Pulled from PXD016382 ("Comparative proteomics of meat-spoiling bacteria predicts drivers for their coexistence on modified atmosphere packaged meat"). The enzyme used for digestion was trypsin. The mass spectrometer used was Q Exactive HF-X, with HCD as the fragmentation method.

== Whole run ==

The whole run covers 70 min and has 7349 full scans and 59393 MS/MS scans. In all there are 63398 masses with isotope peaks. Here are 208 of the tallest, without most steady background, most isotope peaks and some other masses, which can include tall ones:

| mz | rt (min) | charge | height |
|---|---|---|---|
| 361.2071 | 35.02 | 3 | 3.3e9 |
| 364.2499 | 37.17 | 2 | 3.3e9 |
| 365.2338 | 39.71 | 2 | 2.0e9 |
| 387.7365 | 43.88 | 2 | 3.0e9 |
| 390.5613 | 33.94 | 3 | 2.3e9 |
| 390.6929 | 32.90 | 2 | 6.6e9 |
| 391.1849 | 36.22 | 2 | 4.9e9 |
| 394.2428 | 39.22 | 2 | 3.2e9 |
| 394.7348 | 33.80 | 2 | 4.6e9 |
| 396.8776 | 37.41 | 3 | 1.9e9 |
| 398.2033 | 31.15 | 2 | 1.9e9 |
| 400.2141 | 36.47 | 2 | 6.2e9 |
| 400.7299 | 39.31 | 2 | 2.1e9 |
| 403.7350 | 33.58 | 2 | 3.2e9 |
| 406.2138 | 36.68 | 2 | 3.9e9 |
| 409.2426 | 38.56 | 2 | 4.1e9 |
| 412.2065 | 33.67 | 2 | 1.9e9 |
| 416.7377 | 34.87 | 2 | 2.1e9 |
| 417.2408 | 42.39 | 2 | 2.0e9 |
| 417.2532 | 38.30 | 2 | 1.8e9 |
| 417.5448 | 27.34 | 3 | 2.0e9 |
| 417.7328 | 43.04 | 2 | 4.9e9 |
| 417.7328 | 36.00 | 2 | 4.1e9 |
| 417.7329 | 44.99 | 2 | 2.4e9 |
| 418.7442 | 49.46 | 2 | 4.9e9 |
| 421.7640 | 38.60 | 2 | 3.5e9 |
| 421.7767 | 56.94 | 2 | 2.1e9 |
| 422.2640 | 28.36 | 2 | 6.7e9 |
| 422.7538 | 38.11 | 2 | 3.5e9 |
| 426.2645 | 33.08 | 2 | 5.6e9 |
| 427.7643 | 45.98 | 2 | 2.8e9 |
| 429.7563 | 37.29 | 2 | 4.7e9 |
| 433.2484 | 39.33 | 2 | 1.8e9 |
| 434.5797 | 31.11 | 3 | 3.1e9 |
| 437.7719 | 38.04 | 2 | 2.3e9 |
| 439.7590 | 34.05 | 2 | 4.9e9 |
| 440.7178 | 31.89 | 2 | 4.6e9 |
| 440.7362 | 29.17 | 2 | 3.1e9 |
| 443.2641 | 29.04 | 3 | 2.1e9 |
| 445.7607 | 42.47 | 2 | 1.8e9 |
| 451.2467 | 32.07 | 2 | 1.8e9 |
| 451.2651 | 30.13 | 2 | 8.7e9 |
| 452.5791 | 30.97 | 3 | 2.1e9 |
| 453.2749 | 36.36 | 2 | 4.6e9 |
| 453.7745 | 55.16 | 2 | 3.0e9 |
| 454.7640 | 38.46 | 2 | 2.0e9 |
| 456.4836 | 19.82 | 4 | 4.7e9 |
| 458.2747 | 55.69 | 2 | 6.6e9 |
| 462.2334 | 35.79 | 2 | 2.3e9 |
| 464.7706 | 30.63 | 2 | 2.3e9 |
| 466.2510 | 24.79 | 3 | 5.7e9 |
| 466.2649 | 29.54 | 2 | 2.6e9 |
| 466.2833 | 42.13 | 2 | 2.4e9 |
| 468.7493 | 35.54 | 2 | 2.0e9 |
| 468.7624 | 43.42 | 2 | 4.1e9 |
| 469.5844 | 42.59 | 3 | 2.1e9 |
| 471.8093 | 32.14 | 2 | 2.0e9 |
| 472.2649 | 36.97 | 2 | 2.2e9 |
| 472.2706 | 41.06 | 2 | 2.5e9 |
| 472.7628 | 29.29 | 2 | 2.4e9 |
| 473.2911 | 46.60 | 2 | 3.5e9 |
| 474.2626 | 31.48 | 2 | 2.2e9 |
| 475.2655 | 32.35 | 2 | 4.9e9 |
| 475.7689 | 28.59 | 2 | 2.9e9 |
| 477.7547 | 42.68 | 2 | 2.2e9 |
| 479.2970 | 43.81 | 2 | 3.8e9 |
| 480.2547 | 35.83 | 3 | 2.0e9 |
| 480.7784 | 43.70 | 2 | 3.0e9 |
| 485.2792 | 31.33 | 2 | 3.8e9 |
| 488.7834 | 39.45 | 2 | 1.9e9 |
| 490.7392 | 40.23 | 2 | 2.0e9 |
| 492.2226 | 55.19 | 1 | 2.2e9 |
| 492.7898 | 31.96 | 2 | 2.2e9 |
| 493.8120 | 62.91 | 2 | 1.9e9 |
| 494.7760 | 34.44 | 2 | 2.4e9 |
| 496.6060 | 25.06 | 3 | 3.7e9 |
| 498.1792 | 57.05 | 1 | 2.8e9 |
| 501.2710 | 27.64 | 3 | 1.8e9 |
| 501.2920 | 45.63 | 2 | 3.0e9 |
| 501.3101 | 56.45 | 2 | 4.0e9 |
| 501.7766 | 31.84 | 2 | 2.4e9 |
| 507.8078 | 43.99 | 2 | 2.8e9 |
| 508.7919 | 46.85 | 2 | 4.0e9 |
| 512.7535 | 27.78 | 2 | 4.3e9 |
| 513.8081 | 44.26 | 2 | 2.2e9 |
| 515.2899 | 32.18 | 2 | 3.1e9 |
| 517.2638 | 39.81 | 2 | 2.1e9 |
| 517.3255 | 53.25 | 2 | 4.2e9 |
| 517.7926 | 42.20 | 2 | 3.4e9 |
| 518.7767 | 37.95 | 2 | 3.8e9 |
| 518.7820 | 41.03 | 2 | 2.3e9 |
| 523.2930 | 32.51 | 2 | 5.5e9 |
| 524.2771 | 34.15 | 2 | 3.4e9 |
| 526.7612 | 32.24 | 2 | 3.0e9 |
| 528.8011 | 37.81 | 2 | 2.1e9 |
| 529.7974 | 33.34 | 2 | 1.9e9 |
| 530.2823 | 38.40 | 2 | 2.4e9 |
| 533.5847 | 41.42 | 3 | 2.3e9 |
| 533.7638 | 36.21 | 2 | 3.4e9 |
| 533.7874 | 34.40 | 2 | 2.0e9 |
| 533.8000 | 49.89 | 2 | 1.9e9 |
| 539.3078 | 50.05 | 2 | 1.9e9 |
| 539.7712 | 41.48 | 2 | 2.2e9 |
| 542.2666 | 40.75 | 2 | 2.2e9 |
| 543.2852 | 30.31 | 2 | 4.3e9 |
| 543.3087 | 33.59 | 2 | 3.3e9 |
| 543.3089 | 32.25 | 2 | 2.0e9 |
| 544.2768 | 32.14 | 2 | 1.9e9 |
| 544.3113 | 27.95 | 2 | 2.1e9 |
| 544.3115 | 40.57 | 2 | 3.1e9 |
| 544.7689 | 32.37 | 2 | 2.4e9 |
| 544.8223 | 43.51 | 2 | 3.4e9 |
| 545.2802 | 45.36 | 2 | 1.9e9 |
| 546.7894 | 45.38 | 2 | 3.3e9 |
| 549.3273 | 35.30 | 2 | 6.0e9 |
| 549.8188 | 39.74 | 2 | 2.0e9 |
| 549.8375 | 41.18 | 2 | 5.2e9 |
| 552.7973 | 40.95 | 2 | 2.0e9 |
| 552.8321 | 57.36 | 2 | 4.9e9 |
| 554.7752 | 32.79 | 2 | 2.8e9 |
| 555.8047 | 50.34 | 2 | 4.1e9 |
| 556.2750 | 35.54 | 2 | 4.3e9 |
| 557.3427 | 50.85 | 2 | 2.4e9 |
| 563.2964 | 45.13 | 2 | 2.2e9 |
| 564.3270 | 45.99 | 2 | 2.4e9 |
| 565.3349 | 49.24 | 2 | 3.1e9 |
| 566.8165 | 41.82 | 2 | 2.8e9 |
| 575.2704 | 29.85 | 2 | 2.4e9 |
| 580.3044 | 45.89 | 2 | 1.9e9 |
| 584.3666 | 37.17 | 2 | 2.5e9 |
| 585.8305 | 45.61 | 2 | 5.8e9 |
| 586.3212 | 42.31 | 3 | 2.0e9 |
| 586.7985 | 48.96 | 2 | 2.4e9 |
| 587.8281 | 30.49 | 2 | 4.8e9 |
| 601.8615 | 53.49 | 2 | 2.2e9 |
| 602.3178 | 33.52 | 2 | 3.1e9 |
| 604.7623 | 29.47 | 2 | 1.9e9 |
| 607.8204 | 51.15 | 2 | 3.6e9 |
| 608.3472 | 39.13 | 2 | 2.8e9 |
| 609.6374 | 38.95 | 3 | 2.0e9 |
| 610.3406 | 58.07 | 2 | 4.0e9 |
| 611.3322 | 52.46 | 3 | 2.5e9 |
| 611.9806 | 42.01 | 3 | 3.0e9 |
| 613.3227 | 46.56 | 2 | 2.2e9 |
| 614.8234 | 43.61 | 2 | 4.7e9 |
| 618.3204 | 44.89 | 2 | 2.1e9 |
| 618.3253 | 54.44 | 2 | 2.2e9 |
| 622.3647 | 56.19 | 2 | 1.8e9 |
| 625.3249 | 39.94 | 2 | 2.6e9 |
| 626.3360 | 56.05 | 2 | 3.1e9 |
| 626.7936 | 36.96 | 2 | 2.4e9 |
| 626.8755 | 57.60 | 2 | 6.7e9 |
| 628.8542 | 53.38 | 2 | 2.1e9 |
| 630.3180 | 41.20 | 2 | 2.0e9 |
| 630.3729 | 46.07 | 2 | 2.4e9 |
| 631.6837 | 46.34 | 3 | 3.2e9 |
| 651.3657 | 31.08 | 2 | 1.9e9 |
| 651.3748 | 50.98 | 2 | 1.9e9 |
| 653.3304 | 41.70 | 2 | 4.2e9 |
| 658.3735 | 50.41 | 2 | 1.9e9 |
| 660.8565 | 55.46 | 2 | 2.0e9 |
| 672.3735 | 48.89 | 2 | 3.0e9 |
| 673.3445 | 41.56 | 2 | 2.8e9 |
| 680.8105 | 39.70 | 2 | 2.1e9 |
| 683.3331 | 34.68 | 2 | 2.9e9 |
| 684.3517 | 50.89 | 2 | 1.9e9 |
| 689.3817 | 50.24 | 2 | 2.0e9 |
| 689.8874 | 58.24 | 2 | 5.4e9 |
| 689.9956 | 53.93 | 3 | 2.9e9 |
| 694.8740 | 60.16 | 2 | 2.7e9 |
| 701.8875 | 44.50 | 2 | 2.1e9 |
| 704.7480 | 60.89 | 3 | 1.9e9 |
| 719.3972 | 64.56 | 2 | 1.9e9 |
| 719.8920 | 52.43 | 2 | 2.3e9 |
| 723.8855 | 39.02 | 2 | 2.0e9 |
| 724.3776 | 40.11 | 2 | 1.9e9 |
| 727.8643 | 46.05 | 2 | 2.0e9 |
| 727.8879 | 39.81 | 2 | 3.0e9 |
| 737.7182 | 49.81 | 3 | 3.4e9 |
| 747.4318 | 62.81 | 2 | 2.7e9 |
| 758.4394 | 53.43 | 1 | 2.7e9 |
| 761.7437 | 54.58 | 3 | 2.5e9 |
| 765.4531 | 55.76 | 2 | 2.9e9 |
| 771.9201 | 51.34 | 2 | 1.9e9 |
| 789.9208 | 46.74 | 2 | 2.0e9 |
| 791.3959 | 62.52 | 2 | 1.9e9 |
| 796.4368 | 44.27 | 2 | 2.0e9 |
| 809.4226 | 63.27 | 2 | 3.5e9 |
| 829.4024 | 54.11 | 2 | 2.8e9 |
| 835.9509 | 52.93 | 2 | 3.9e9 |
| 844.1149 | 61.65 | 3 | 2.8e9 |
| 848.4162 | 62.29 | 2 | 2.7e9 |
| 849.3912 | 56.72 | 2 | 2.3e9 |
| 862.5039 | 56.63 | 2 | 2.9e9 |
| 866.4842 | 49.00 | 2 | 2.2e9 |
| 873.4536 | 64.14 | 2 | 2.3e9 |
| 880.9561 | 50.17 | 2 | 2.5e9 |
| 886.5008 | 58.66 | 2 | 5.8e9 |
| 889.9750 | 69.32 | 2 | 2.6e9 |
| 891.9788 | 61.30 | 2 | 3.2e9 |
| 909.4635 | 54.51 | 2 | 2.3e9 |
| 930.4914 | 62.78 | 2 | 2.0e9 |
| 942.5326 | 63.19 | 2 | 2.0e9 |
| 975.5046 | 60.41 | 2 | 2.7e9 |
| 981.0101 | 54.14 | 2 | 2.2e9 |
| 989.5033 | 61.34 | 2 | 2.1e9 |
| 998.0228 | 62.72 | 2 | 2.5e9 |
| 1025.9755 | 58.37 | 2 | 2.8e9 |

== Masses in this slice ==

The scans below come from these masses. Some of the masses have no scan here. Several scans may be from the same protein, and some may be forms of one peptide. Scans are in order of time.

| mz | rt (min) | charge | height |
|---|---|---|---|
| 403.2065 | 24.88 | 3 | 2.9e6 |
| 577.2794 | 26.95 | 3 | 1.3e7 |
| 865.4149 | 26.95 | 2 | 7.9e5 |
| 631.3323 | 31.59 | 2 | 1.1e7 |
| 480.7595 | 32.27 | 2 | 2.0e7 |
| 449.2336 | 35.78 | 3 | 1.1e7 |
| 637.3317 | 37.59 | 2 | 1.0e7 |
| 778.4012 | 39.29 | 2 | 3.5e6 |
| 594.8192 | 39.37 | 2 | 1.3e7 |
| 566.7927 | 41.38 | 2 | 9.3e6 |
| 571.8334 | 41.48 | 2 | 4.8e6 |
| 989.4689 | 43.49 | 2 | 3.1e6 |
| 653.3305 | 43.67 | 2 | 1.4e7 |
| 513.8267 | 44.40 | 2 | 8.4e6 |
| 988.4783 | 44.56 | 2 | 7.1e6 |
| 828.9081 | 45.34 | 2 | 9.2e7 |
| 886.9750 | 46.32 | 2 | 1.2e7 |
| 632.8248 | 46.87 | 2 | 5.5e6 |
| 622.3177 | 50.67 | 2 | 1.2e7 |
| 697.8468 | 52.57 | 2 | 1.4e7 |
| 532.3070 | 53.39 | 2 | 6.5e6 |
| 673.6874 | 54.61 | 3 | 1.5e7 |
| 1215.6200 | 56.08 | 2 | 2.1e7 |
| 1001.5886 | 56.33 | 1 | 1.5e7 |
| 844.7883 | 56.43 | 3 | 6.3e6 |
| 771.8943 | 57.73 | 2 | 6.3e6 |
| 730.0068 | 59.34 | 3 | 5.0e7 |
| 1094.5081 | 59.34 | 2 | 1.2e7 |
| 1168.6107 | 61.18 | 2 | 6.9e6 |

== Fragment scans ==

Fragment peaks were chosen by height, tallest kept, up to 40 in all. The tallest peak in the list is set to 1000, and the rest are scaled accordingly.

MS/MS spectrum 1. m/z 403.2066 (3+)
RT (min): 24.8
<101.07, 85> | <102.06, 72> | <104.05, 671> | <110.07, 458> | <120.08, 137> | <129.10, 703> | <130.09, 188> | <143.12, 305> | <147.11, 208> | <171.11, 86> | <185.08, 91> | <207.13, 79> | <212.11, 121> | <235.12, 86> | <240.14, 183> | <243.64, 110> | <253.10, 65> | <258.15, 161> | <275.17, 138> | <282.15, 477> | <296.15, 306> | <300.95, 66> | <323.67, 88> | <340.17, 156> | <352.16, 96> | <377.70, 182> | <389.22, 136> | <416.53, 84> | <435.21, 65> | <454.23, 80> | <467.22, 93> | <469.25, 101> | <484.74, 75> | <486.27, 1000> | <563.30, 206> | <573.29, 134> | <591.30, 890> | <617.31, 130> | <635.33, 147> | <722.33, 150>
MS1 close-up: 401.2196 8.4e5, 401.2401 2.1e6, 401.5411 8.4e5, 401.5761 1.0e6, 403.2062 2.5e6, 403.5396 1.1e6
Best hit: (pyro)-QKVDHMPNQK
Chance of being right: 0.99
Next best: none
Source protein: Adenine DNA glycosylase (mutY, A0A9Q3SVD4)
Ions assigned: Q immonium = 101.07, M immonium = 104.05, H immonium = 110.07, y1-H2O = 129.10, y1-NH3 = 130.09, y1 = 147.11, internal-PN = 212.11, b2 = 240.14, y4++ = 243.64, internal-DH = 253.10, y2-NH3 = 258.15, y2 = 275.17, b5++ = 296.15, internal-PNQ = 340.17, y6++ = 377.70, y3 = 389.22, y7++ = 435.21, b4 = 454.23, b8++ = 467.22, y4-NH3 = 469.25, y8++ = 484.74, y4 = 486.27, a5 = 563.30, b5-H2O = 573.29, b5 = 591.30, y5 = 617.31, b6 = 722.33

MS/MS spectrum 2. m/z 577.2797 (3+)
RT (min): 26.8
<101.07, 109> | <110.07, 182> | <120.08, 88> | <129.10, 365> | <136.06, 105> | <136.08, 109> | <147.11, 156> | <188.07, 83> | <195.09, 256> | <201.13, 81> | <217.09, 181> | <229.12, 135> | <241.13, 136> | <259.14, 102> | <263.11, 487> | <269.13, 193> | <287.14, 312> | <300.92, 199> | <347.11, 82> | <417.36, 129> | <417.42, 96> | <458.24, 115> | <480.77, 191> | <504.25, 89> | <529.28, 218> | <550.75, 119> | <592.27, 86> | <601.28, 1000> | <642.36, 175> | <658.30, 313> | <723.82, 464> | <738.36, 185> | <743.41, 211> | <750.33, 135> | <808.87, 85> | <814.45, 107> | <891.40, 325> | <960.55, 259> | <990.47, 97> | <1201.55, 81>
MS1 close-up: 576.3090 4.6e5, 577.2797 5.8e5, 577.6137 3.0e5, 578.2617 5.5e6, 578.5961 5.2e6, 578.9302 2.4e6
Best hit: IDQDDTNNATLASSHK
Chance of being right: 0.99
Next best: none
Source protein: Conjugal transfer protein (KIJ12_01795, A0A9Q3SXJ9)
Ions assigned: Q immonium = 101.07, H immonium = 110.07, y1-H2O = 129.10, y1 = 147.11, a2 = 201.13, b2 = 229.12, y4 = 458.24, y5 = 529.28, y6 = 642.36, y7 = 743.41, y15++ = 808.87, y8 = 814.45, b11 = 1201.55

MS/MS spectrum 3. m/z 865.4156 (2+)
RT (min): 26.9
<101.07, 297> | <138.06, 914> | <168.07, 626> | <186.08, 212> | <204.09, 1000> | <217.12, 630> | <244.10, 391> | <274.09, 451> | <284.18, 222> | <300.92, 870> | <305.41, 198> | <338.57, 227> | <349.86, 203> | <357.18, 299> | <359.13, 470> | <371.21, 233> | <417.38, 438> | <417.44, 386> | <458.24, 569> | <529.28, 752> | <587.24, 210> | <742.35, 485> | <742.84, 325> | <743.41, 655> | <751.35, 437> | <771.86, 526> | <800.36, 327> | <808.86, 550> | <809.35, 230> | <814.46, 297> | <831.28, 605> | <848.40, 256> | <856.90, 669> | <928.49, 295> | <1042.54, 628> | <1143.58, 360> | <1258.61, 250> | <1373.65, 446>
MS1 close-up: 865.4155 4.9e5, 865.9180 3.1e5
Same neutral mass as scan 2, at another charge and at about the same time. The peaks in common include scan 2's y4, y5, y7, y8 and y15++.
Best hit: IDQDDTNNATLASSHK
Chance of being right: 0.99
Next best: none
Source protein: Conjugal transfer protein (KIJ12_01795, A0A9Q3SXJ9)
Ions assigned: Q immonium = 101.07, internal-DQ = 244.10, y2 = 284.18, b3 = 357.18, internal-DQD = 359.13, y3 = 371.21, y4 = 458.24, y5 = 529.28, b5 = 587.24, y14-H2O++ = 742.35, y14-NH3++ = 742.84, y7 = 743.41, y14++ = 751.35, y15-NH3++ = 800.36, y15++ = 808.86, y8 = 814.46, prec-NH3++ = 856.90, y9 = 928.49, y10 = 1042.54, y11 = 1143.58, y12 = 1258.61, y13 = 1373.65

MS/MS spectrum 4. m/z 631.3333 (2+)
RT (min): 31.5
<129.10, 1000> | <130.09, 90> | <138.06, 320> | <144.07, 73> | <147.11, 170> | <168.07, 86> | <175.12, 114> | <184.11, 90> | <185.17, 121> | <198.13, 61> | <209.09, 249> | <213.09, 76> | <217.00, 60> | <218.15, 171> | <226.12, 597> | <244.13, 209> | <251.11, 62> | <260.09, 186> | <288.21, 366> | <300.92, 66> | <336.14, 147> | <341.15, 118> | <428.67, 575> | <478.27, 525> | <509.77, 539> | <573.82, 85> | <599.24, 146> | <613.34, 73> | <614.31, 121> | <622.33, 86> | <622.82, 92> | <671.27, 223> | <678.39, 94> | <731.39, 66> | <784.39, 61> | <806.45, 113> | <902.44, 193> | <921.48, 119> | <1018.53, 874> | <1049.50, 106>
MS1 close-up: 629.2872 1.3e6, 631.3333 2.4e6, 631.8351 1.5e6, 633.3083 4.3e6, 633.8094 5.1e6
Best hit: DKPDQSLPYAK
Chance of being right: 0.99
Next best: none
Source protein: Conjugal transfer protein (KIJ12_01795, A0A9Q3SXJ9)
Ions assigned: y1-H2O = 129.10, y1-NH3 = 130.09, y1 = 147.11, internal-PD = 213.09, y2 = 218.15, b2-H2O = 226.12, b2 = 244.13, internal-PDQ = 341.15, y4 = 478.27, y9++ = 509.77, y10++ = 573.82, prec-H2O++ = 622.33, prec-NH3++ = 622.82, y6 = 678.39, b7 = 784.39, y7 = 806.45, y8 = 921.48, y9 = 1018.53

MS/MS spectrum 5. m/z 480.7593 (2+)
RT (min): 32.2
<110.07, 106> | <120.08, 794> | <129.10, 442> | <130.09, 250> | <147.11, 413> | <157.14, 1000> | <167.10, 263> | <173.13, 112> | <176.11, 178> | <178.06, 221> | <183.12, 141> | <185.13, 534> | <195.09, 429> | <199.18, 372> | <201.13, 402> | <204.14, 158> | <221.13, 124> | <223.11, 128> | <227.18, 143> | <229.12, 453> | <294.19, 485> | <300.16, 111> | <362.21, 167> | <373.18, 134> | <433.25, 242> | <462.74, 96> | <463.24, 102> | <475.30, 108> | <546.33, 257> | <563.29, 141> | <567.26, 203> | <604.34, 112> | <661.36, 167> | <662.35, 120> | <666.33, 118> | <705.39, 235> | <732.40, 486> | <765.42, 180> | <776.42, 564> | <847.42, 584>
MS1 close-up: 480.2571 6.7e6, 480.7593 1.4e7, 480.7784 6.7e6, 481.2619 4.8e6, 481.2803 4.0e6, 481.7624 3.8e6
Best hit: IDADIANTK
Chance of being right: 0.99
Next best: none
Source protein: Adenine DNA glycosylase (mutY, A0A9Q3SVD4)
Ions assigned: y1-H2O = 129.10, y1-NH3 = 130.09, y1 = 147.11, a2 = 201.13, b2 = 229.12, b3 = 300.16, y3 = 362.21, y4 = 433.25, y5 = 546.33, y6 = 661.36, y7 = 732.40, y8 = 847.42

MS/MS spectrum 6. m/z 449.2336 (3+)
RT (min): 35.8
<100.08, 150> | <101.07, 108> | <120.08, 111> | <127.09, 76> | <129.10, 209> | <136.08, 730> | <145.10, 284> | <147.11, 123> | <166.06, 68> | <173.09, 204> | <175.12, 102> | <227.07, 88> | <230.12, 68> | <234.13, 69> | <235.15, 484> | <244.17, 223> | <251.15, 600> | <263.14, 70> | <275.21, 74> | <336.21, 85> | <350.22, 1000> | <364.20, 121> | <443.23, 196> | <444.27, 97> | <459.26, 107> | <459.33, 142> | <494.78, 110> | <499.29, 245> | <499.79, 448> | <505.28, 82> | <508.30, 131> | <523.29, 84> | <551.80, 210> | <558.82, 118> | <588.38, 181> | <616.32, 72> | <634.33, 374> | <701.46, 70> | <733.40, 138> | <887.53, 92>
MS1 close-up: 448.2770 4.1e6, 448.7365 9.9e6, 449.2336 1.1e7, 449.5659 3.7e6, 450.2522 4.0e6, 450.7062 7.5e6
Best hit: QDGGANLFRPDR
Chance of being right: 0.90
Next best: none
Source protein: Branched-chain-amino-acid aminotransferase (KIJ12_02605, A0A9Q3XTU0)
Ions assigned: a1 = 101.07, F immonium = 120.08, y1 = 175.12, b2-NH3 = 227.07, prec-H2O+++ = 443.23, y7++ = 459.26, y8++ = 494.78, y9++ = 523.29, y10++ = 551.80

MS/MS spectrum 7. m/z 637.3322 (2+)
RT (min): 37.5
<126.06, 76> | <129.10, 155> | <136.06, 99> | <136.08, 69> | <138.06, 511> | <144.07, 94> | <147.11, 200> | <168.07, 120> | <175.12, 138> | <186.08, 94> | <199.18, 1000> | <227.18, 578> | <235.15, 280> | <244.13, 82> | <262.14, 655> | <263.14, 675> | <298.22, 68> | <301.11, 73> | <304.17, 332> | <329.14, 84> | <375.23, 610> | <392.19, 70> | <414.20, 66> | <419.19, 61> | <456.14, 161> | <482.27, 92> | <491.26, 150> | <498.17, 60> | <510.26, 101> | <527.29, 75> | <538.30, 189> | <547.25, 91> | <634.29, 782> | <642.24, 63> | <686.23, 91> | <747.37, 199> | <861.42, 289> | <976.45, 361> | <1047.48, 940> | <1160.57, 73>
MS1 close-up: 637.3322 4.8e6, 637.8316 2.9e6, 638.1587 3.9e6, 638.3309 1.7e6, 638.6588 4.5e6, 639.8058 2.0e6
Best hit: LLADNISQDER
Chance of being right: 0.99
Next best: none
Source protein: Bacteriocin immunity protein (KIJ12_03930, A0A9Q3XV80)
Ions assigned: y1 = 175.12, a2 = 199.18, b2 = 227.18, b3 = 298.22, y2 = 304.17, internal-LADN = 414.20, y3 = 419.19, b5-NH3 = 510.26, b5 = 527.29, y4 = 547.25, y5 = 634.29, y6 = 747.37, y7 = 861.42, y8 = 976.45, y9 = 1047.48, y10 = 1160.57

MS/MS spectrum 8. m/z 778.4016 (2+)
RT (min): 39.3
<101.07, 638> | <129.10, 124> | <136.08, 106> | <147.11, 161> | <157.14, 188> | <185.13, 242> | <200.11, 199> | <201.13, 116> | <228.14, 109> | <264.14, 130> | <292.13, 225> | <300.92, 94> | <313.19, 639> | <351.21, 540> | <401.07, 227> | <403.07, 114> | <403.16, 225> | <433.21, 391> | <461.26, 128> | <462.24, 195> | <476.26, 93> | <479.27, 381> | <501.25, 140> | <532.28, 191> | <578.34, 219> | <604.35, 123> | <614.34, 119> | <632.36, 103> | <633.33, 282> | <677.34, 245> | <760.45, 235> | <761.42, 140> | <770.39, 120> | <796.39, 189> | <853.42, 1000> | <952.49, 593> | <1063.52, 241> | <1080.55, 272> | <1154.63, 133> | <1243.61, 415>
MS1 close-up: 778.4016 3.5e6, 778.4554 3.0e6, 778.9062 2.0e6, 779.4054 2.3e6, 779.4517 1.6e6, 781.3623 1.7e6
Best hit: IAQYQVGYTVGNDK
Chance of being right: 0.99
Next best: none
Source protein: Conjugal transfer protein (KIJ12_01795, A0A9Q3SXJ9)
Ions assigned: Q immonium = 101.07, y1-H2O = 129.10, Y immonium = 136.08, y1 = 147.11, a2 = 157.14, b2 = 185.13, internal-AQ = 200.11, internal-TV = 201.13, internal-QV = 228.14, internal-QY-CO = 264.14, internal-QY = 292.13, b3 = 313.19, y4 = 433.21, b4 = 476.26, y5 = 532.28, y6 = 633.33, y12-H2O++ = 677.34, y7 = 796.39, y8 = 853.42, y9 = 952.49, y10-NH3 = 1063.52, y10 = 1080.55, y11 = 1243.61

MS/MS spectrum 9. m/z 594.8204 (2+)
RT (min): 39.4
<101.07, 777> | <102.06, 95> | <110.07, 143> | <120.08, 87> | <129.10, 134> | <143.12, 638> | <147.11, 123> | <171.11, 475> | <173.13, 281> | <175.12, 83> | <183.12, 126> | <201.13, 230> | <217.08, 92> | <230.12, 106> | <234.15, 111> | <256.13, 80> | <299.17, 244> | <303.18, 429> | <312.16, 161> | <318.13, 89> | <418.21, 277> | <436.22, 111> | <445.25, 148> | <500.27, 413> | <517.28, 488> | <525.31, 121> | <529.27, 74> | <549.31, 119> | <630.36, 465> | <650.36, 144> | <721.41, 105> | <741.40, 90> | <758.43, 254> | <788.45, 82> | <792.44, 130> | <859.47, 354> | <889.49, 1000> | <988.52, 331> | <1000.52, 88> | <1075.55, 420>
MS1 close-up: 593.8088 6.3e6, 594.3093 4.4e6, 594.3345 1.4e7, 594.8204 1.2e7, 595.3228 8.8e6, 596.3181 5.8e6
Best hit: ISETQLVDGAR
Chance of being right: 0.99
Next best: none
Source protein: Glycosyltransferase family 2 protein (KIJ12_02210, A0A9Q3XSU7)
Ions assigned: Q immonium = 101.07, E immonium = 102.06, a2 = 173.13, y1 = 175.12, b2-H2O = 183.12, b2 = 201.13, internal-SE = 217.08, internal-TQ = 230.12, y3 = 303.18, b3-H2O = 312.16, internal-SET = 318.13, y4 = 418.21, y5 = 517.28, y10-H2O++ = 529.27, y6 = 630.36, y7-NH3 = 741.40, y7 = 758.43, y8 = 859.47, y9 = 988.52, y10 = 1075.55
Likely interfering peptide: AVQPAATLAMSK (2+), giving y1 = 147.11, b2 = 171.11, y2 = 234.15, b3 = 299.17, y5 = 549.31, y6 = 650.36, y7 = 721.41, y8 = 792.44, y9 = 889.49

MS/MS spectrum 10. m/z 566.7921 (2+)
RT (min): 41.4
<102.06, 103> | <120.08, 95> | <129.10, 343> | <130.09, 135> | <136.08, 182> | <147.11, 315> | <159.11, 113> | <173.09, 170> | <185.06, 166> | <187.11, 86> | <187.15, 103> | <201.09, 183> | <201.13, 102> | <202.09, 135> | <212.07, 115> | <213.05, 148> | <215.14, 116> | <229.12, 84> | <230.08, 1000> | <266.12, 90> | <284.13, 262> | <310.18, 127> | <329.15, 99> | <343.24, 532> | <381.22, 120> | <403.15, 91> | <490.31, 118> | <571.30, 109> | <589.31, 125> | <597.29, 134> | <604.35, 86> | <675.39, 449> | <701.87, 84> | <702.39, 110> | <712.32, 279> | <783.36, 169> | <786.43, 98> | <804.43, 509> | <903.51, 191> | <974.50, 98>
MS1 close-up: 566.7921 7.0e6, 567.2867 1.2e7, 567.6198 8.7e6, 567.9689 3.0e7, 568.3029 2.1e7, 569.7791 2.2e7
Best hit: DNVEANFPVK
Chance of being right: 0.99
Next best: none
Source protein: Adenine DNA glycosylase (mutY, A0A9Q3SVD4)
Ions assigned: E immonium = 102.06, F immonium = 120.08, y1-H2O = 129.10, y1-NH3 = 130.09, y1 = 147.11, internal-EA-CO = 173.09, internal-EA = 201.09, internal-VE-CO = 201.13, a2 = 202.09, b2-H2O = 212.07, b2-NH3 = 213.05, internal-VE = 229.12, b2 = 230.08, b3 = 329.15, y3 = 343.24, y4 = 490.31, y5 = 604.35, y6 = 675.39, y7-H2O = 786.43, y7 = 804.43, y8 = 903.51

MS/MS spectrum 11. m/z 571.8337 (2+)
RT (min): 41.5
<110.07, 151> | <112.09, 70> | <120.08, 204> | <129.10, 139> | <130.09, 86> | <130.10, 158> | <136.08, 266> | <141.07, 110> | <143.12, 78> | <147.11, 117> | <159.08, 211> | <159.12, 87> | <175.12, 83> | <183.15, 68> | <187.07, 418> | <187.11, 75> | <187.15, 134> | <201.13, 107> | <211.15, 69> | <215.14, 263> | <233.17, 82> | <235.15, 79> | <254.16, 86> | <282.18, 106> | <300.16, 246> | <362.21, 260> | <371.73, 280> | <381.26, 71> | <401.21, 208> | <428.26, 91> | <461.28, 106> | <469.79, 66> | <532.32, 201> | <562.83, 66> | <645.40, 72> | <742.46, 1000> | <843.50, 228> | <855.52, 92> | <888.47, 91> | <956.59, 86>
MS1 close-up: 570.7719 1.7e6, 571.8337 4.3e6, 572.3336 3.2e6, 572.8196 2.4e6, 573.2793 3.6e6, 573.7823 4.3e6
Best hit: GELTPLAVSQK
Chance of being right: 0.99
Next best: none
Source protein: Bacteriocin immunity protein (KIJ12_03930, A0A9Q3XV80)
Ions assigned: y1-H2O = 129.10, y1-NH3 = 130.09, y1 = 147.11, a2 = 159.08, internal-VS-CO = 159.12, internal-PL-CO = 183.15, b2 = 187.07, internal-VS = 187.11, internal-LT-CO = 187.15, internal-PL = 211.15, internal-LT = 215.14, internal-PLA = 282.18, b3 = 300.16, y3 = 362.21, y7++ = 371.73, internal-PLAV = 381.26, b4 = 401.21, y4 = 461.28, y9-H2O++ = 469.79, y5 = 532.32, prec-H2O++ = 562.83, y6 = 645.40, y7 = 742.46, y8 = 843.50, y9 = 956.59

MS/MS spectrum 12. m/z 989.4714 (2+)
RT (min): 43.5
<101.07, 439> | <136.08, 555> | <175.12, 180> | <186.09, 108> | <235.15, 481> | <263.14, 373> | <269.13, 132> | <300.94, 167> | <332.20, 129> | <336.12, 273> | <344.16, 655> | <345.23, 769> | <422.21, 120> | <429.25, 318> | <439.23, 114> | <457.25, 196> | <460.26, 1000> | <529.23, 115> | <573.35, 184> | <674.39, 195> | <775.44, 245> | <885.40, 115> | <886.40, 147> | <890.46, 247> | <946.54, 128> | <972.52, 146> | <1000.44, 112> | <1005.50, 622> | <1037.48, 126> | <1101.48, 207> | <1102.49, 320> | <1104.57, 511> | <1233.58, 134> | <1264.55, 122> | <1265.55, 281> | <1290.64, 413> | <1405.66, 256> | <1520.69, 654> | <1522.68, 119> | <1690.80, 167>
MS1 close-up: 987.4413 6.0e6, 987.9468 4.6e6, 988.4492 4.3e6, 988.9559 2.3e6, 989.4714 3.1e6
Best hit: ASQGIDDGEVDDTTIN(deam)GLR selected as M+1
Chance of being right: 0.30
Next best: none
Source protein: PTS system, fructose-and mannose-inducible IID component (C122C_0633, A0ABN1Q6K3), if the peptide is right
Ions assigned: Q immonium = 101.07, y1 = 175.12, internal-QG = 186.09, b3-H2O = 269.13, b4 = 344.16, y3 = 345.23, a5 = 429.25, b5-H2O = 439.23, b5 = 457.25, y4 = 460.26, y5 = 573.35, y6 = 674.39, y7 = 775.44, y8 = 890.46, y9 = 1005.50, y10 = 1104.57, y12 = 1290.64, y13 = 1405.66, y14 = 1520.69, y16 = 1690.80

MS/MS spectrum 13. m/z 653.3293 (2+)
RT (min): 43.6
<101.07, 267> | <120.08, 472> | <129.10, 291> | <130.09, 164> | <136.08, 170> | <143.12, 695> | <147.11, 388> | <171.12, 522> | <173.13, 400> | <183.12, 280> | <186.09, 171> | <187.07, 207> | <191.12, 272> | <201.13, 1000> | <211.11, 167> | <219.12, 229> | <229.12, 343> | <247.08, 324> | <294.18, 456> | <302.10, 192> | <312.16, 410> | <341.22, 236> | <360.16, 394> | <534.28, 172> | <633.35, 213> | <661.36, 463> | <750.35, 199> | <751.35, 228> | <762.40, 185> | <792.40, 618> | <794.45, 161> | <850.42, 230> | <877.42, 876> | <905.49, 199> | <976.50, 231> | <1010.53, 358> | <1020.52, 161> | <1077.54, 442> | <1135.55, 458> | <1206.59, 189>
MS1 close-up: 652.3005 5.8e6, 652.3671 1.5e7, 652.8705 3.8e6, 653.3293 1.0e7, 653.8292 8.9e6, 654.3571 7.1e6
Best hit: VADDLMTNDALK
Chance of being right: 0.99
Next best: none
Source protein: VIT family protein (C122C_0150, A0ABM9V421)
Ions assigned: y1-H2O = 129.10, y1-NH3 = 130.09, a2 = 143.12, y1 = 147.11, b2 = 171.12, internal-ADD = 302.10, internal-DLM = 360.16, y6 = 661.36, y7 = 792.40, y8 = 905.49, y9 = 1020.52, y10 = 1135.55, y11 = 1206.59
Likely interfering peptide: EVTVDEVNAAMK (2+), giving b2 = 229.12, y5 = 534.28, y6 = 633.35, y7 = 762.40, y8 = 877.42, y9 = 976.50, y10 = 1077.54

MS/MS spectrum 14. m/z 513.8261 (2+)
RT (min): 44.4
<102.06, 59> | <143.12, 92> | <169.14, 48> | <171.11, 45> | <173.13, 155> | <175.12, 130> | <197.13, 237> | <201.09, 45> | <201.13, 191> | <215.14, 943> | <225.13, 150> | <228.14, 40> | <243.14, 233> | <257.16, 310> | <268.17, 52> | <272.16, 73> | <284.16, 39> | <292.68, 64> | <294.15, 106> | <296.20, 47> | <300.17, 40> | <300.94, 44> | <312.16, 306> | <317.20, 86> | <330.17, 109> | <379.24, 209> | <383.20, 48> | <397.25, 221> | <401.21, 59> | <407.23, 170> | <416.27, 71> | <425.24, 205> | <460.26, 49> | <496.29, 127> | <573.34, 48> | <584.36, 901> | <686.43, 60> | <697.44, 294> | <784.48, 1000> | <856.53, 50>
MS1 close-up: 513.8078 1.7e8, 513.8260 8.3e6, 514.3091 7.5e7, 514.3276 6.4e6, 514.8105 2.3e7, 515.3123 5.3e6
Best hit: AVGILIGAQGK
Chance of being right: 0.90
Next best: none
Source protein: PTS system, fructose-and mannose-inducible IID component (C122C_0633, A0ABN1Q6K3)
Ions assigned: a2 = 143.12, b2 = 171.11, b3 = 228.14, y5 = 460.26, y6 = 573.34, y7 = 686.43, y9 = 856.53
Likely interfering peptide: ELSLAPVAAR (2+), giving y1 = 175.12, b2 = 243.14, y3 = 317.20, b3 = 330.17, y4 = 416.27, y6 = 584.36, y7 = 697.44, y8 = 784.48

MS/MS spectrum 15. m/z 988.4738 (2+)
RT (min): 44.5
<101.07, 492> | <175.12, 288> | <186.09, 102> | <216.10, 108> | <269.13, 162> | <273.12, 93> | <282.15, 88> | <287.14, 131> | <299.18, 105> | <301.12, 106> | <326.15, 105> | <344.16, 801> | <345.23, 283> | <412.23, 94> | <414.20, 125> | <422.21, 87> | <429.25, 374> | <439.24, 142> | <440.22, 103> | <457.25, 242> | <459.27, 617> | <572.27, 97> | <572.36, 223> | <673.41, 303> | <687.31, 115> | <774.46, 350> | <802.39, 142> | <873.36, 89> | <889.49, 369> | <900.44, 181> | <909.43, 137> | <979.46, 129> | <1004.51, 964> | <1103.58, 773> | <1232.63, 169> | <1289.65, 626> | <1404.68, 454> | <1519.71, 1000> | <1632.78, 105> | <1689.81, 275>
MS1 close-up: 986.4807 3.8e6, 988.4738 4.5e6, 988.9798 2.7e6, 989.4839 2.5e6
Best hit: ASQGIDDGEVDDTTINGLR
Chance of being right: 0.99
Next best: none
Source protein: PTS system, fructose-and mannose-inducible IID component (C122C_0633, A0ABN1Q6K3)
Ions assigned: Q immonium = 101.07, y1 = 175.12, internal-QG = 186.09, internal-SQ = 216.10, b3-H2O = 269.13, internal-SQG = 273.12, b3 = 287.14, internal-QGI = 299.18, b4-H2O = 326.15, b4 = 344.16, y3 = 345.23, internal-QGID = 414.20, a5 = 429.25, b5-H2O = 439.24, b5-NH3 = 440.22, b5 = 457.25, y4 = 459.27, b6 = 572.27, y5 = 572.36, y6 = 673.41, b7 = 687.31, y7 = 774.46, y8 = 889.49, y17-H2O++ = 900.44, prec-H2O++ = 979.46, y9 = 1004.51, y10 = 1103.58, y11 = 1232.63, y12 = 1289.65, y13 = 1404.68, y14 = 1519.71, y15 = 1632.78, y16 = 1689.81

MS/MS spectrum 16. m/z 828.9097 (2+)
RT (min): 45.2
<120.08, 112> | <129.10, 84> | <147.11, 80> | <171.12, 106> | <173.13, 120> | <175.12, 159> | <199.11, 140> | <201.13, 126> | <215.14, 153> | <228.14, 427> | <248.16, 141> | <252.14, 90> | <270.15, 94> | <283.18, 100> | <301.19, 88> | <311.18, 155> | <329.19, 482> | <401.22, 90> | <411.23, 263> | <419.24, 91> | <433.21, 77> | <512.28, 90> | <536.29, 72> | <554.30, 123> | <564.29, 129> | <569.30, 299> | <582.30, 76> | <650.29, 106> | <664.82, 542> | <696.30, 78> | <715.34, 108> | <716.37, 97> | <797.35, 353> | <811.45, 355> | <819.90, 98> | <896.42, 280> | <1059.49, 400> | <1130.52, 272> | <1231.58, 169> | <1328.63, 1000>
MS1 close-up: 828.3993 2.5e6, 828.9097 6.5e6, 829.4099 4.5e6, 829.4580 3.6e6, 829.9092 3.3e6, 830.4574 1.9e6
Best hit: GGLTPTAYVTNEYDR
Chance of being right: 0.99
Next best: none
Source protein: Branched-chain-amino-acid aminotransferase (KIJ12_02605, A0A9Q3XTU0)
Ions assigned: internal-GL = 171.12, internal-VT-CO = 173.13, y1 = 175.12, internal-TP = 199.11, internal-VT = 201.13, internal-LT = 215.14, b3 = 228.14, internal-PTA-H2O = 252.14, internal-PTA = 270.15, a4 = 301.19, b4-H2O = 311.18, b4 = 329.19, internal-PTAY = 433.21, y11++ = 664.82, y5 = 696.30, y12++ = 715.34, y6 = 797.35, prec-H2O++ = 819.90, y7 = 896.42, y8 = 1059.49, y9 = 1130.52, y10 = 1231.58, y11 = 1328.63

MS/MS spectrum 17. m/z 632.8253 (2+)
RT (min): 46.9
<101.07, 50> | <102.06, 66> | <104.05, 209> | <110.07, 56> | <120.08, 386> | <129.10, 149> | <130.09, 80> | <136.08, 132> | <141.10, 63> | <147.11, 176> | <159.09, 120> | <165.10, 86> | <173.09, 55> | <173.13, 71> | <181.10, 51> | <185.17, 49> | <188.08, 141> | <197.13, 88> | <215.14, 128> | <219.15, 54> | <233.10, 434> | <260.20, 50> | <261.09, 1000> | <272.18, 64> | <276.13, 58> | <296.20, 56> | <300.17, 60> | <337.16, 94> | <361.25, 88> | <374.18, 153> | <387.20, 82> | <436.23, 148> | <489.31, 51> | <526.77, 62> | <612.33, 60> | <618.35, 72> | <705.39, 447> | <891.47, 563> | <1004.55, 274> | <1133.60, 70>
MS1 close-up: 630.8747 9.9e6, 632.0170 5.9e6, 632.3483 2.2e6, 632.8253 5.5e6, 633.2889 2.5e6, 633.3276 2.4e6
Best hit: MEIWSEQTIK
Chance of being right: 0.99
Next best: none
Source protein: Adenine DNA glycosylase (mutY, A0A9Q3SVD4)
Ions assigned: Q immonium = 101.07, E immonium = 102.06, M immonium = 104.05, y1-H2O = 129.10, y1-NH3 = 130.09, y1 = 147.11, W immonium = 159.09, internal-TI-H2O = 197.13, internal-TI = 215.14, a2 = 233.10, y2 = 260.20, b2 = 261.09, internal-IW-CO = 272.18, internal-IW = 300.17, y3 = 361.25, b3 = 374.18, y4 = 489.31, y5 = 618.35, y6 = 705.39, y7 = 891.47, y8 = 1004.55, y9 = 1133.60

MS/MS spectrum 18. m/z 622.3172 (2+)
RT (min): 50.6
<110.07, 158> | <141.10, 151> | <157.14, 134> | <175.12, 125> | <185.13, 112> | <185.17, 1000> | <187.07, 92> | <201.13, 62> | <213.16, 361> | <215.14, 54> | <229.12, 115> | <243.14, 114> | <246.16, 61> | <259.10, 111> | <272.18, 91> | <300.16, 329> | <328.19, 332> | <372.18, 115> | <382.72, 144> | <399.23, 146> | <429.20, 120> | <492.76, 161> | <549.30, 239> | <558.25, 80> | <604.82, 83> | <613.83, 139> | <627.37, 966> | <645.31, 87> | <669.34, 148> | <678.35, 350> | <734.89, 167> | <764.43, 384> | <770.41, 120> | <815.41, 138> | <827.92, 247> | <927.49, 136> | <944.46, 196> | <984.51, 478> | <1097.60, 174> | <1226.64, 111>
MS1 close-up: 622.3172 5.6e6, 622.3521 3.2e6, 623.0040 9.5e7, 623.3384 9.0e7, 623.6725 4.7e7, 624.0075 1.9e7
Best hit: LWEGLGYYSR
Chance of being right: 0.90
Next best: none
Source protein: Adenine DNA glycosylase (mutY, A0A9Q3SVD4)
Ions assigned: y1 = 175.12, y5 = 645.31, y7 = 815.41, y8 = 944.46

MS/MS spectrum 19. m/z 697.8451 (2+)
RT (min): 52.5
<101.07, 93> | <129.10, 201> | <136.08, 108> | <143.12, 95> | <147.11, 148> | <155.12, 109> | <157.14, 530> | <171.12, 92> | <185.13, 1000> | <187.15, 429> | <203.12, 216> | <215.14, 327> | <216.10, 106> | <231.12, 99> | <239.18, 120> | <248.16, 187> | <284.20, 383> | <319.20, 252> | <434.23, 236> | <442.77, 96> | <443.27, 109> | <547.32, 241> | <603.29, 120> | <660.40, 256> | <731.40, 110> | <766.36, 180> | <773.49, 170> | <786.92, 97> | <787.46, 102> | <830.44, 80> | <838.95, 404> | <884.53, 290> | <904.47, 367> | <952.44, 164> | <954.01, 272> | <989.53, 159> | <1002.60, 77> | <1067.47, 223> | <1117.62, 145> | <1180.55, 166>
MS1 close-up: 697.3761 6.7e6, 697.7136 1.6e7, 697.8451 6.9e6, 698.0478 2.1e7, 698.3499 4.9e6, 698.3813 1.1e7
Best hit: TLLDWYNQEGR
Chance of being right: 0.99
Next best: none
Source protein: Adenine DNA glycosylase (mutY, A0A9Q3SVD4)
Ions assigned: Q immonium = 101.07, Y immonium = 136.08, a2 = 187.15, b2 = 215.14, y5 = 603.29, y6 = 766.36, y7 = 952.44, y8 = 1067.47, y9 = 1180.55

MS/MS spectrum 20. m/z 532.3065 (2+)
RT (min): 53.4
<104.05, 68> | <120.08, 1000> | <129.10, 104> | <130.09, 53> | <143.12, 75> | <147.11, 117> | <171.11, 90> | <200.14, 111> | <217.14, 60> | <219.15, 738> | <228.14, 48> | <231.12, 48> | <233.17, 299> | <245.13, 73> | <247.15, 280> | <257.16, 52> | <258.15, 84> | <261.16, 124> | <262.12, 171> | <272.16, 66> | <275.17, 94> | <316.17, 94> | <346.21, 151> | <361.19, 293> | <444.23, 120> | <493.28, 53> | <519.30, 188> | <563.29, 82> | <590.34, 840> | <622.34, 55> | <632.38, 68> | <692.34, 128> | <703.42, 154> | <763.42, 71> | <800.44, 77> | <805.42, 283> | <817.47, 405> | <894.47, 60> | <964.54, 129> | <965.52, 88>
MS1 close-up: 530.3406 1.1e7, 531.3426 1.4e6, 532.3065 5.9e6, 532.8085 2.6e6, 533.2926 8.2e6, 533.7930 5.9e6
Best hit: VFNLPFAQK
Chance of being right: 0.99
Next best: none
Source protein: Conjugal transfer protein (KIJ12_01795, A0A9Q3SXJ9)
Ions assigned: F immonium = 120.08, y1-H2O = 129.10, y1-NH3 = 130.09, y1 = 147.11, internal-NL-CO = 200.14, internal-PF-CO = 217.14, a2 = 219.15, internal-NL = 228.14, internal-PF = 245.13, b2 = 247.15, y2-H2O = 257.16, y2-NH3 = 258.15, internal-FN = 262.12, y2 = 275.17, internal-PFA = 316.17, y3 = 346.21, b3 = 361.19, internal-PFAQ = 444.23, y4 = 493.28, y5 = 590.34, y6 = 703.42, y7-NH3 = 800.44, y7 = 817.47, y8 = 964.54

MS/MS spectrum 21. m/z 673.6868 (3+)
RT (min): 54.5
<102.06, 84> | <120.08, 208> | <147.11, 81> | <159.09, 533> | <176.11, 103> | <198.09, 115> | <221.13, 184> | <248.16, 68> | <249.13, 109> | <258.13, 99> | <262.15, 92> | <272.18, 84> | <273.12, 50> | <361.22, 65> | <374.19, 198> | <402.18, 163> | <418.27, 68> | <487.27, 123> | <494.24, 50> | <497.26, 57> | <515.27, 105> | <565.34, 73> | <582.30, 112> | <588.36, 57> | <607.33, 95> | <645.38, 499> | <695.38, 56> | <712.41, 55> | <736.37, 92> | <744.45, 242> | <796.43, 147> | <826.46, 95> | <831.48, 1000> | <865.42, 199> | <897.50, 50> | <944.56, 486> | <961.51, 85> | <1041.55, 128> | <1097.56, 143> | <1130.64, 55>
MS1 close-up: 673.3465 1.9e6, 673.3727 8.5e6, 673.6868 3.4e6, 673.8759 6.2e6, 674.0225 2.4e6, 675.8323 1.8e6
Best hit: LHENIEELGSANFFGITK
Chance of being right: 0.99
Next best: none
Source protein: Branched-chain-amino-acid aminotransferase (KIJ12_02605, A0A9Q3XTU0)
Ions assigned: E immonium = 102.06, F immonium = 120.08, y1 = 147.11, y2 = 248.16, internal-SAN = 273.12, y4 = 418.27, b4 = 494.24, y5 = 565.34, b5 = 607.33, y6-NH3 = 695.38, y6 = 712.41, b6 = 736.37, y7 = 826.46, b7 = 865.42, y8 = 897.50, y10 = 1041.55
Likely interfering peptide: GSAWLSVGNIVSR (2+), giving y2 = 262.15, b4 = 402.18, b5 = 515.27, y5 = 588.36, y6 = 645.38, y7 = 744.45, y8 = 831.48, y9 = 944.56, y10 = 1130.64

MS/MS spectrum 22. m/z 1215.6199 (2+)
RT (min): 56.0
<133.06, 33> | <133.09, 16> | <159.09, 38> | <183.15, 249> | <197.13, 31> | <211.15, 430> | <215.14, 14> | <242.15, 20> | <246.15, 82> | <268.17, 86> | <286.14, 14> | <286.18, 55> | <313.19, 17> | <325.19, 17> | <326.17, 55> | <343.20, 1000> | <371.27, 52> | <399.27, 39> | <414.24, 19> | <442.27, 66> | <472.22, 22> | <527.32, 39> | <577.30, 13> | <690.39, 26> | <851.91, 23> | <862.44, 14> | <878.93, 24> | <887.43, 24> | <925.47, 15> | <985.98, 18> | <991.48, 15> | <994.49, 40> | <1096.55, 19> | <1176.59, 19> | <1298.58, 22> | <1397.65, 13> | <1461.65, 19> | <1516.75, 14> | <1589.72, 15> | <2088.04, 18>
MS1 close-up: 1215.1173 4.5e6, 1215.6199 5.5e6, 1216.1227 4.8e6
Best hit: LTAIQYGDEKGPENWAVDVPLN selected as M+1
Chance of being right: 0.99
Next best: none
Source protein: Branched-chain-amino-acid aminotransferase (KIJ12_02605, A0A9Q3XTU0)
Ions assigned: y1 = 133.06, W immonium = 159.09, internal-PL-CO = 183.15, b2-H2O = 197.13, internal-PL = 211.15, b2 = 215.14, internal-IQ = 242.15, y2 = 246.15, b3-H2O = 268.17, internal-AVD = 286.14, b3 = 286.18, internal-AIQ = 313.19, y3-H2O = 325.19, y3-NH3 = 326.17, y3 = 343.20, a4 = 371.27, b4 = 399.27, internal-TAIQ = 414.24, y4 = 442.27, internal-WAVD = 472.22, b5 = 527.32, b6 = 690.39, b15++ = 851.91, b8 = 862.44, b16-NH3++ = 878.93, b16++ = 887.43, b18-NH3++ = 985.98, b9 = 991.48, b18++ = 994.49, b11 = 1176.59, b14 = 1516.75

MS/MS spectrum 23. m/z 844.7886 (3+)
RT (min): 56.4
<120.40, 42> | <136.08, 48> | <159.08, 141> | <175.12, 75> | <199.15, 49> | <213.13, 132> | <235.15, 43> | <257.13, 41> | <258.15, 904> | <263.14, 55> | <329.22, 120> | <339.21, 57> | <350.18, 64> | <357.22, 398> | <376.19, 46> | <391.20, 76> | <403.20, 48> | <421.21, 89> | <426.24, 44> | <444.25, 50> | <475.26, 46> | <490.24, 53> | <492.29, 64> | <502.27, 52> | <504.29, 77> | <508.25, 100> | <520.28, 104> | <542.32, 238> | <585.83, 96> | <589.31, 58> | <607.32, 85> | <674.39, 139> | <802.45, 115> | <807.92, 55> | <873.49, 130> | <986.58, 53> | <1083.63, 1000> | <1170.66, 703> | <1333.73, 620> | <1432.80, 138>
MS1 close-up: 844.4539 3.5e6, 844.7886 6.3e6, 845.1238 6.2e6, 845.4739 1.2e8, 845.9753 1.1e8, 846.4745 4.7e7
Best hit: no peptide assigned

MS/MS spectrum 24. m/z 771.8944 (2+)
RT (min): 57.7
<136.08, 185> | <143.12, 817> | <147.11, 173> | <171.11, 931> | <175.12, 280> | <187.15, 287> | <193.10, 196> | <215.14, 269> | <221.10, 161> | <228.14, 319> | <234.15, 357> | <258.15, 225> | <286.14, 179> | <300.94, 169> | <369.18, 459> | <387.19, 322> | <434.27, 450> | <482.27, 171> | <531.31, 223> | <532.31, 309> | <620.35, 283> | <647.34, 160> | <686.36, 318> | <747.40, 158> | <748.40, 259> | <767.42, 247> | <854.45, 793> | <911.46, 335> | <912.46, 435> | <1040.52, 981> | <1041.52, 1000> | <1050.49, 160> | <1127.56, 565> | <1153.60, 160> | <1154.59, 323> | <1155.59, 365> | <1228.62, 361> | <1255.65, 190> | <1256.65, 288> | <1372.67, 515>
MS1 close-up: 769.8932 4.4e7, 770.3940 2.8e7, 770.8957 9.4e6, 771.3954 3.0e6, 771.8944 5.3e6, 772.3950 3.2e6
Best hit: VAGSTSWSFWSLSK
Chance of being right: 0.99
Next best: none
Source protein: Glycosyltransferase family 2 protein (KIJ12_02210, A0A9Q3XSU7)
Ions assigned: a2 = 143.12, y1 = 147.11, b2 = 171.11, b3 = 228.14, y2 = 234.15, y4 = 434.27, y5 = 620.35, y6 = 767.42, y7 = 854.45, y9 = 1127.56, y10 = 1228.62, y12 = 1372.67

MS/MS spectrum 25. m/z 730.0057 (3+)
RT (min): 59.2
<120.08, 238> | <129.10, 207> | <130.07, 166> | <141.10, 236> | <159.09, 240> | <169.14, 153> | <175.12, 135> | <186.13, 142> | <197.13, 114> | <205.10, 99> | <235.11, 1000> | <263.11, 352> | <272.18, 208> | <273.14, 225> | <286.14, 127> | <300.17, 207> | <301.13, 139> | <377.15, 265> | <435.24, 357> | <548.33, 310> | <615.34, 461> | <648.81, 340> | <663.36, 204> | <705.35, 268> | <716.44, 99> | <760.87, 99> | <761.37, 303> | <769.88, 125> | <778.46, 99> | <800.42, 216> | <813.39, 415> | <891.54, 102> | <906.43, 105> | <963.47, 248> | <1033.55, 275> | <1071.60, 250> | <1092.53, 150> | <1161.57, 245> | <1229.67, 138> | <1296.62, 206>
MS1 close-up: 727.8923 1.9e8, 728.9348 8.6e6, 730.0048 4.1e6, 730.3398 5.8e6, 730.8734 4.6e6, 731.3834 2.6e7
Best hit: DFNWSELGFEYHDLPYR
Chance of being right: 0.99
Next best: none
Source protein: Branched-chain-amino-acid aminotransferase (KIJ12_02605, A0A9Q3XTU0)
Ions assigned: F immonium = 120.08, W immonium = 159.09, y1 = 175.12, a2 = 235.11, b2 = 263.11, internal-NW-CO = 273.14, internal-NW = 301.13, b3 = 377.15, y3 = 435.24, y4 = 548.33, y10++ = 648.81, y5 = 663.36, y11++ = 705.35, y12-H2O++ = 760.87, y12++ = 769.88, y6 = 800.42, y13++ = 813.39, y14++ = 906.43, y7 = 963.47, y8 = 1092.53, y10 = 1296.62

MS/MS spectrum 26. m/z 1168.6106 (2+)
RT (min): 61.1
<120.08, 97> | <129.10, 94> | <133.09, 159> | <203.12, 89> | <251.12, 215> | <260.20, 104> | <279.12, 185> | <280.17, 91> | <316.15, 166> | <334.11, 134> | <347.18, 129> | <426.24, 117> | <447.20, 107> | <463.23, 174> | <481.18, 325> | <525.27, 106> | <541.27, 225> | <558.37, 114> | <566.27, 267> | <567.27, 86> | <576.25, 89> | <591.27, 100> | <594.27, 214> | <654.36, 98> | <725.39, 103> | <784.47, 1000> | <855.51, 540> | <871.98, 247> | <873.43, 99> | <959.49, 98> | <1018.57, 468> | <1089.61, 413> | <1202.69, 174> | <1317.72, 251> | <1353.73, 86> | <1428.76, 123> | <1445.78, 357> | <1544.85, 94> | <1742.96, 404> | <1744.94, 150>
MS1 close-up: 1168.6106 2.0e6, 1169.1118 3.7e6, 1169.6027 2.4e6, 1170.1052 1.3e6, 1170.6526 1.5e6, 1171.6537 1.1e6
Best hit: FMSDLPTVQDLAYAPEAQVLK
Chance of being right: 0.99
Next best: none
Source protein: Adenine DNA glycosylase (mutY, A0A9Q3SVD4)
Ions assigned: F immonium = 120.08, y1-H2O = 129.10, a2 = 251.12, y2 = 260.20, b2 = 279.12, internal-SDL = 316.15, internal-MSD = 334.11, internal-PTVQ = 426.24, internal-MSDL = 447.20, internal-DLAY = 463.23, b4 = 481.18, internal-PEAQV = 525.27, internal-PTVQD = 541.27, y5 = 558.37, a5 = 566.27, b5-H2O = 576.25, b5 = 594.27, internal-PTVQDL = 654.36, y7 = 784.47, y8 = 855.51, y16++ = 871.98, b8-H2O = 873.43, y9 = 1018.57, y10 = 1089.61, y11 = 1202.69, y12 = 1317.72, y13-NH3 = 1428.76, y13 = 1445.78, y14 = 1544.85, y16 = 1742.96

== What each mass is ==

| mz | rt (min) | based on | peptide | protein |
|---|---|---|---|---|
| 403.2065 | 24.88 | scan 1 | (pyro)-QKVDHMPNQK | mutY |
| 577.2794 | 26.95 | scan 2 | IDQDDTNNATLASSHK | Conjugal transfer protein (A0A9Q3SXJ9) |
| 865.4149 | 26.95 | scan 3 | IDQDDTNNATLASSHK | Conjugal transfer protein (A0A9Q3SXJ9) |
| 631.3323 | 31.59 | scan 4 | DKPDQSLPYAK | Conjugal transfer protein (A0A9Q3SXJ9) |
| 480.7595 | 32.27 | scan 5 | IDADIANTK | mutY |
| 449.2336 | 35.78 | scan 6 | QDGGANLFRPDR | Branched-chain-amino-acid aminotransferase (A0A9Q3XTU0) |
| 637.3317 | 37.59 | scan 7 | LLADNISQDER | Bacteriocin immunity protein (A0A9Q3XV80) |
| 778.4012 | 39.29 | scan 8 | IAQYQVGYTVGNDK | Conjugal transfer protein (A0A9Q3SXJ9) |
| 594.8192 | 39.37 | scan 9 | ISETQLVDGAR | Glycosyltransferase family 2 protein (A0A9Q3XSU7) |
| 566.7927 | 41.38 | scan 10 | DNVEANFPVK | mutY |
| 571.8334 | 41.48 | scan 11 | GELTPLAVSQK | Bacteriocin immunity protein (A0A9Q3XV80) |
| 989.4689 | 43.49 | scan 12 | ASQGIDDGEVDDTTIN(deam)GLR selected as M+1 (only a guess) | PTS system, fructose-and mannose-inducible IID component (A0ABN1Q6K3), if the peptide is right |
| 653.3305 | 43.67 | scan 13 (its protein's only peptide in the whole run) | VADDLMTNDALK | VIT family protein (A0ABM9V421) (rests on one peptide) |
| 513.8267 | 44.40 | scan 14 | AVGILIGAQGK | PTS system, fructose-and mannose-inducible IID component (A0ABN1Q6K3) |
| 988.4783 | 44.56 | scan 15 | ASQGIDDGEVDDTTINGLR | PTS system, fructose-and mannose-inducible IID component (A0ABN1Q6K3) |
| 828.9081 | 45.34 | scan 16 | GGLTPTAYVTNEYDR | Branched-chain-amino-acid aminotransferase (A0A9Q3XTU0) |
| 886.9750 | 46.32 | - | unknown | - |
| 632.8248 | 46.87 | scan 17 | MEIWSEQTIK | mutY |
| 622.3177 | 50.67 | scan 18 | LWEGLGYYSR | mutY |
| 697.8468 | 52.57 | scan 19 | TLLDWYNQEGR | mutY |
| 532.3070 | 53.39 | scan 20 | VFNLPFAQK | Conjugal transfer protein (A0A9Q3SXJ9) |
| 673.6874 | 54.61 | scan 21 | LHENIEELGSANFFGITK | Branched-chain-amino-acid aminotransferase (A0A9Q3XTU0) |
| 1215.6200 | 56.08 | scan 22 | LTAIQYGDEKGPENWAVDVPLN selected as M+1 | Branched-chain-amino-acid aminotransferase (A0A9Q3XTU0) |
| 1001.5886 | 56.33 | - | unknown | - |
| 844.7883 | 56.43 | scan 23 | unknown | - |
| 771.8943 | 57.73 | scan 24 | VAGSTSWSFWSLSK | Glycosyltransferase family 2 protein (A0A9Q3XSU7) |
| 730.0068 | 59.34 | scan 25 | DFNWSELGFEYHDLPYR | Branched-chain-amino-acid aminotransferase (A0A9Q3XTU0) |
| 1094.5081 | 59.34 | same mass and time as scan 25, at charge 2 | DFNWSELGFEYHDLPYR | Branched-chain-amino-acid aminotransferase (A0A9Q3XTU0) |
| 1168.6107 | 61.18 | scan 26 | FMSDLPTVQDLAYAPEAQVLK | mutY |

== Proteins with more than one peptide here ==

- Scans 1, 5, 10, 17, 18, 19 and 26: 7 peptides of Adenine DNA glycosylase (mutY, A0A9Q3SVD4). These scans cover residues 1-10, 15-25, 61-91, 157-165, 219-228 and 304-313 of its 340 residues.
- Scans 2, 3, 4, 8 and 20: 4 peptides of Conjugal transfer protein (KIJ12_01795, A0A9Q3SXJ9). These scans cover residues 17-27, 159-172, 178-186 and 211-226 of its 323 residues.
- Scans 6, 16, 21, 22 and 25: 5 peptides of Branched-chain-amino-acid aminotransferase (KIJ12_02605, A0A9Q3XTU0). These scans cover residues 10-26, 72-83, 165-179, 219-236 and 325-346 of its 346 residues.
- Scans 7 and 11: 2 peptides of Bacteriocin immunity protein (KIJ12_03930, A0A9Q3XV80). These scans cover residues 20-30 and 55-65 of its 99 residues.
- Scans 9 and 24: 2 peptides of Glycosyltransferase family 2 protein (KIJ12_02210, A0A9Q3XSU7). These scans cover residues 158-168 and 213-226 of its 319 residues.
- Scans 14 and 15: 2 peptides of PTS system, fructose-and mannose-inducible IID component (C122C_0633, A0ABN1Q6K3). These scans cover residues 90-108 and 176-186 of its 284 residues. Scan 12 may belong here too.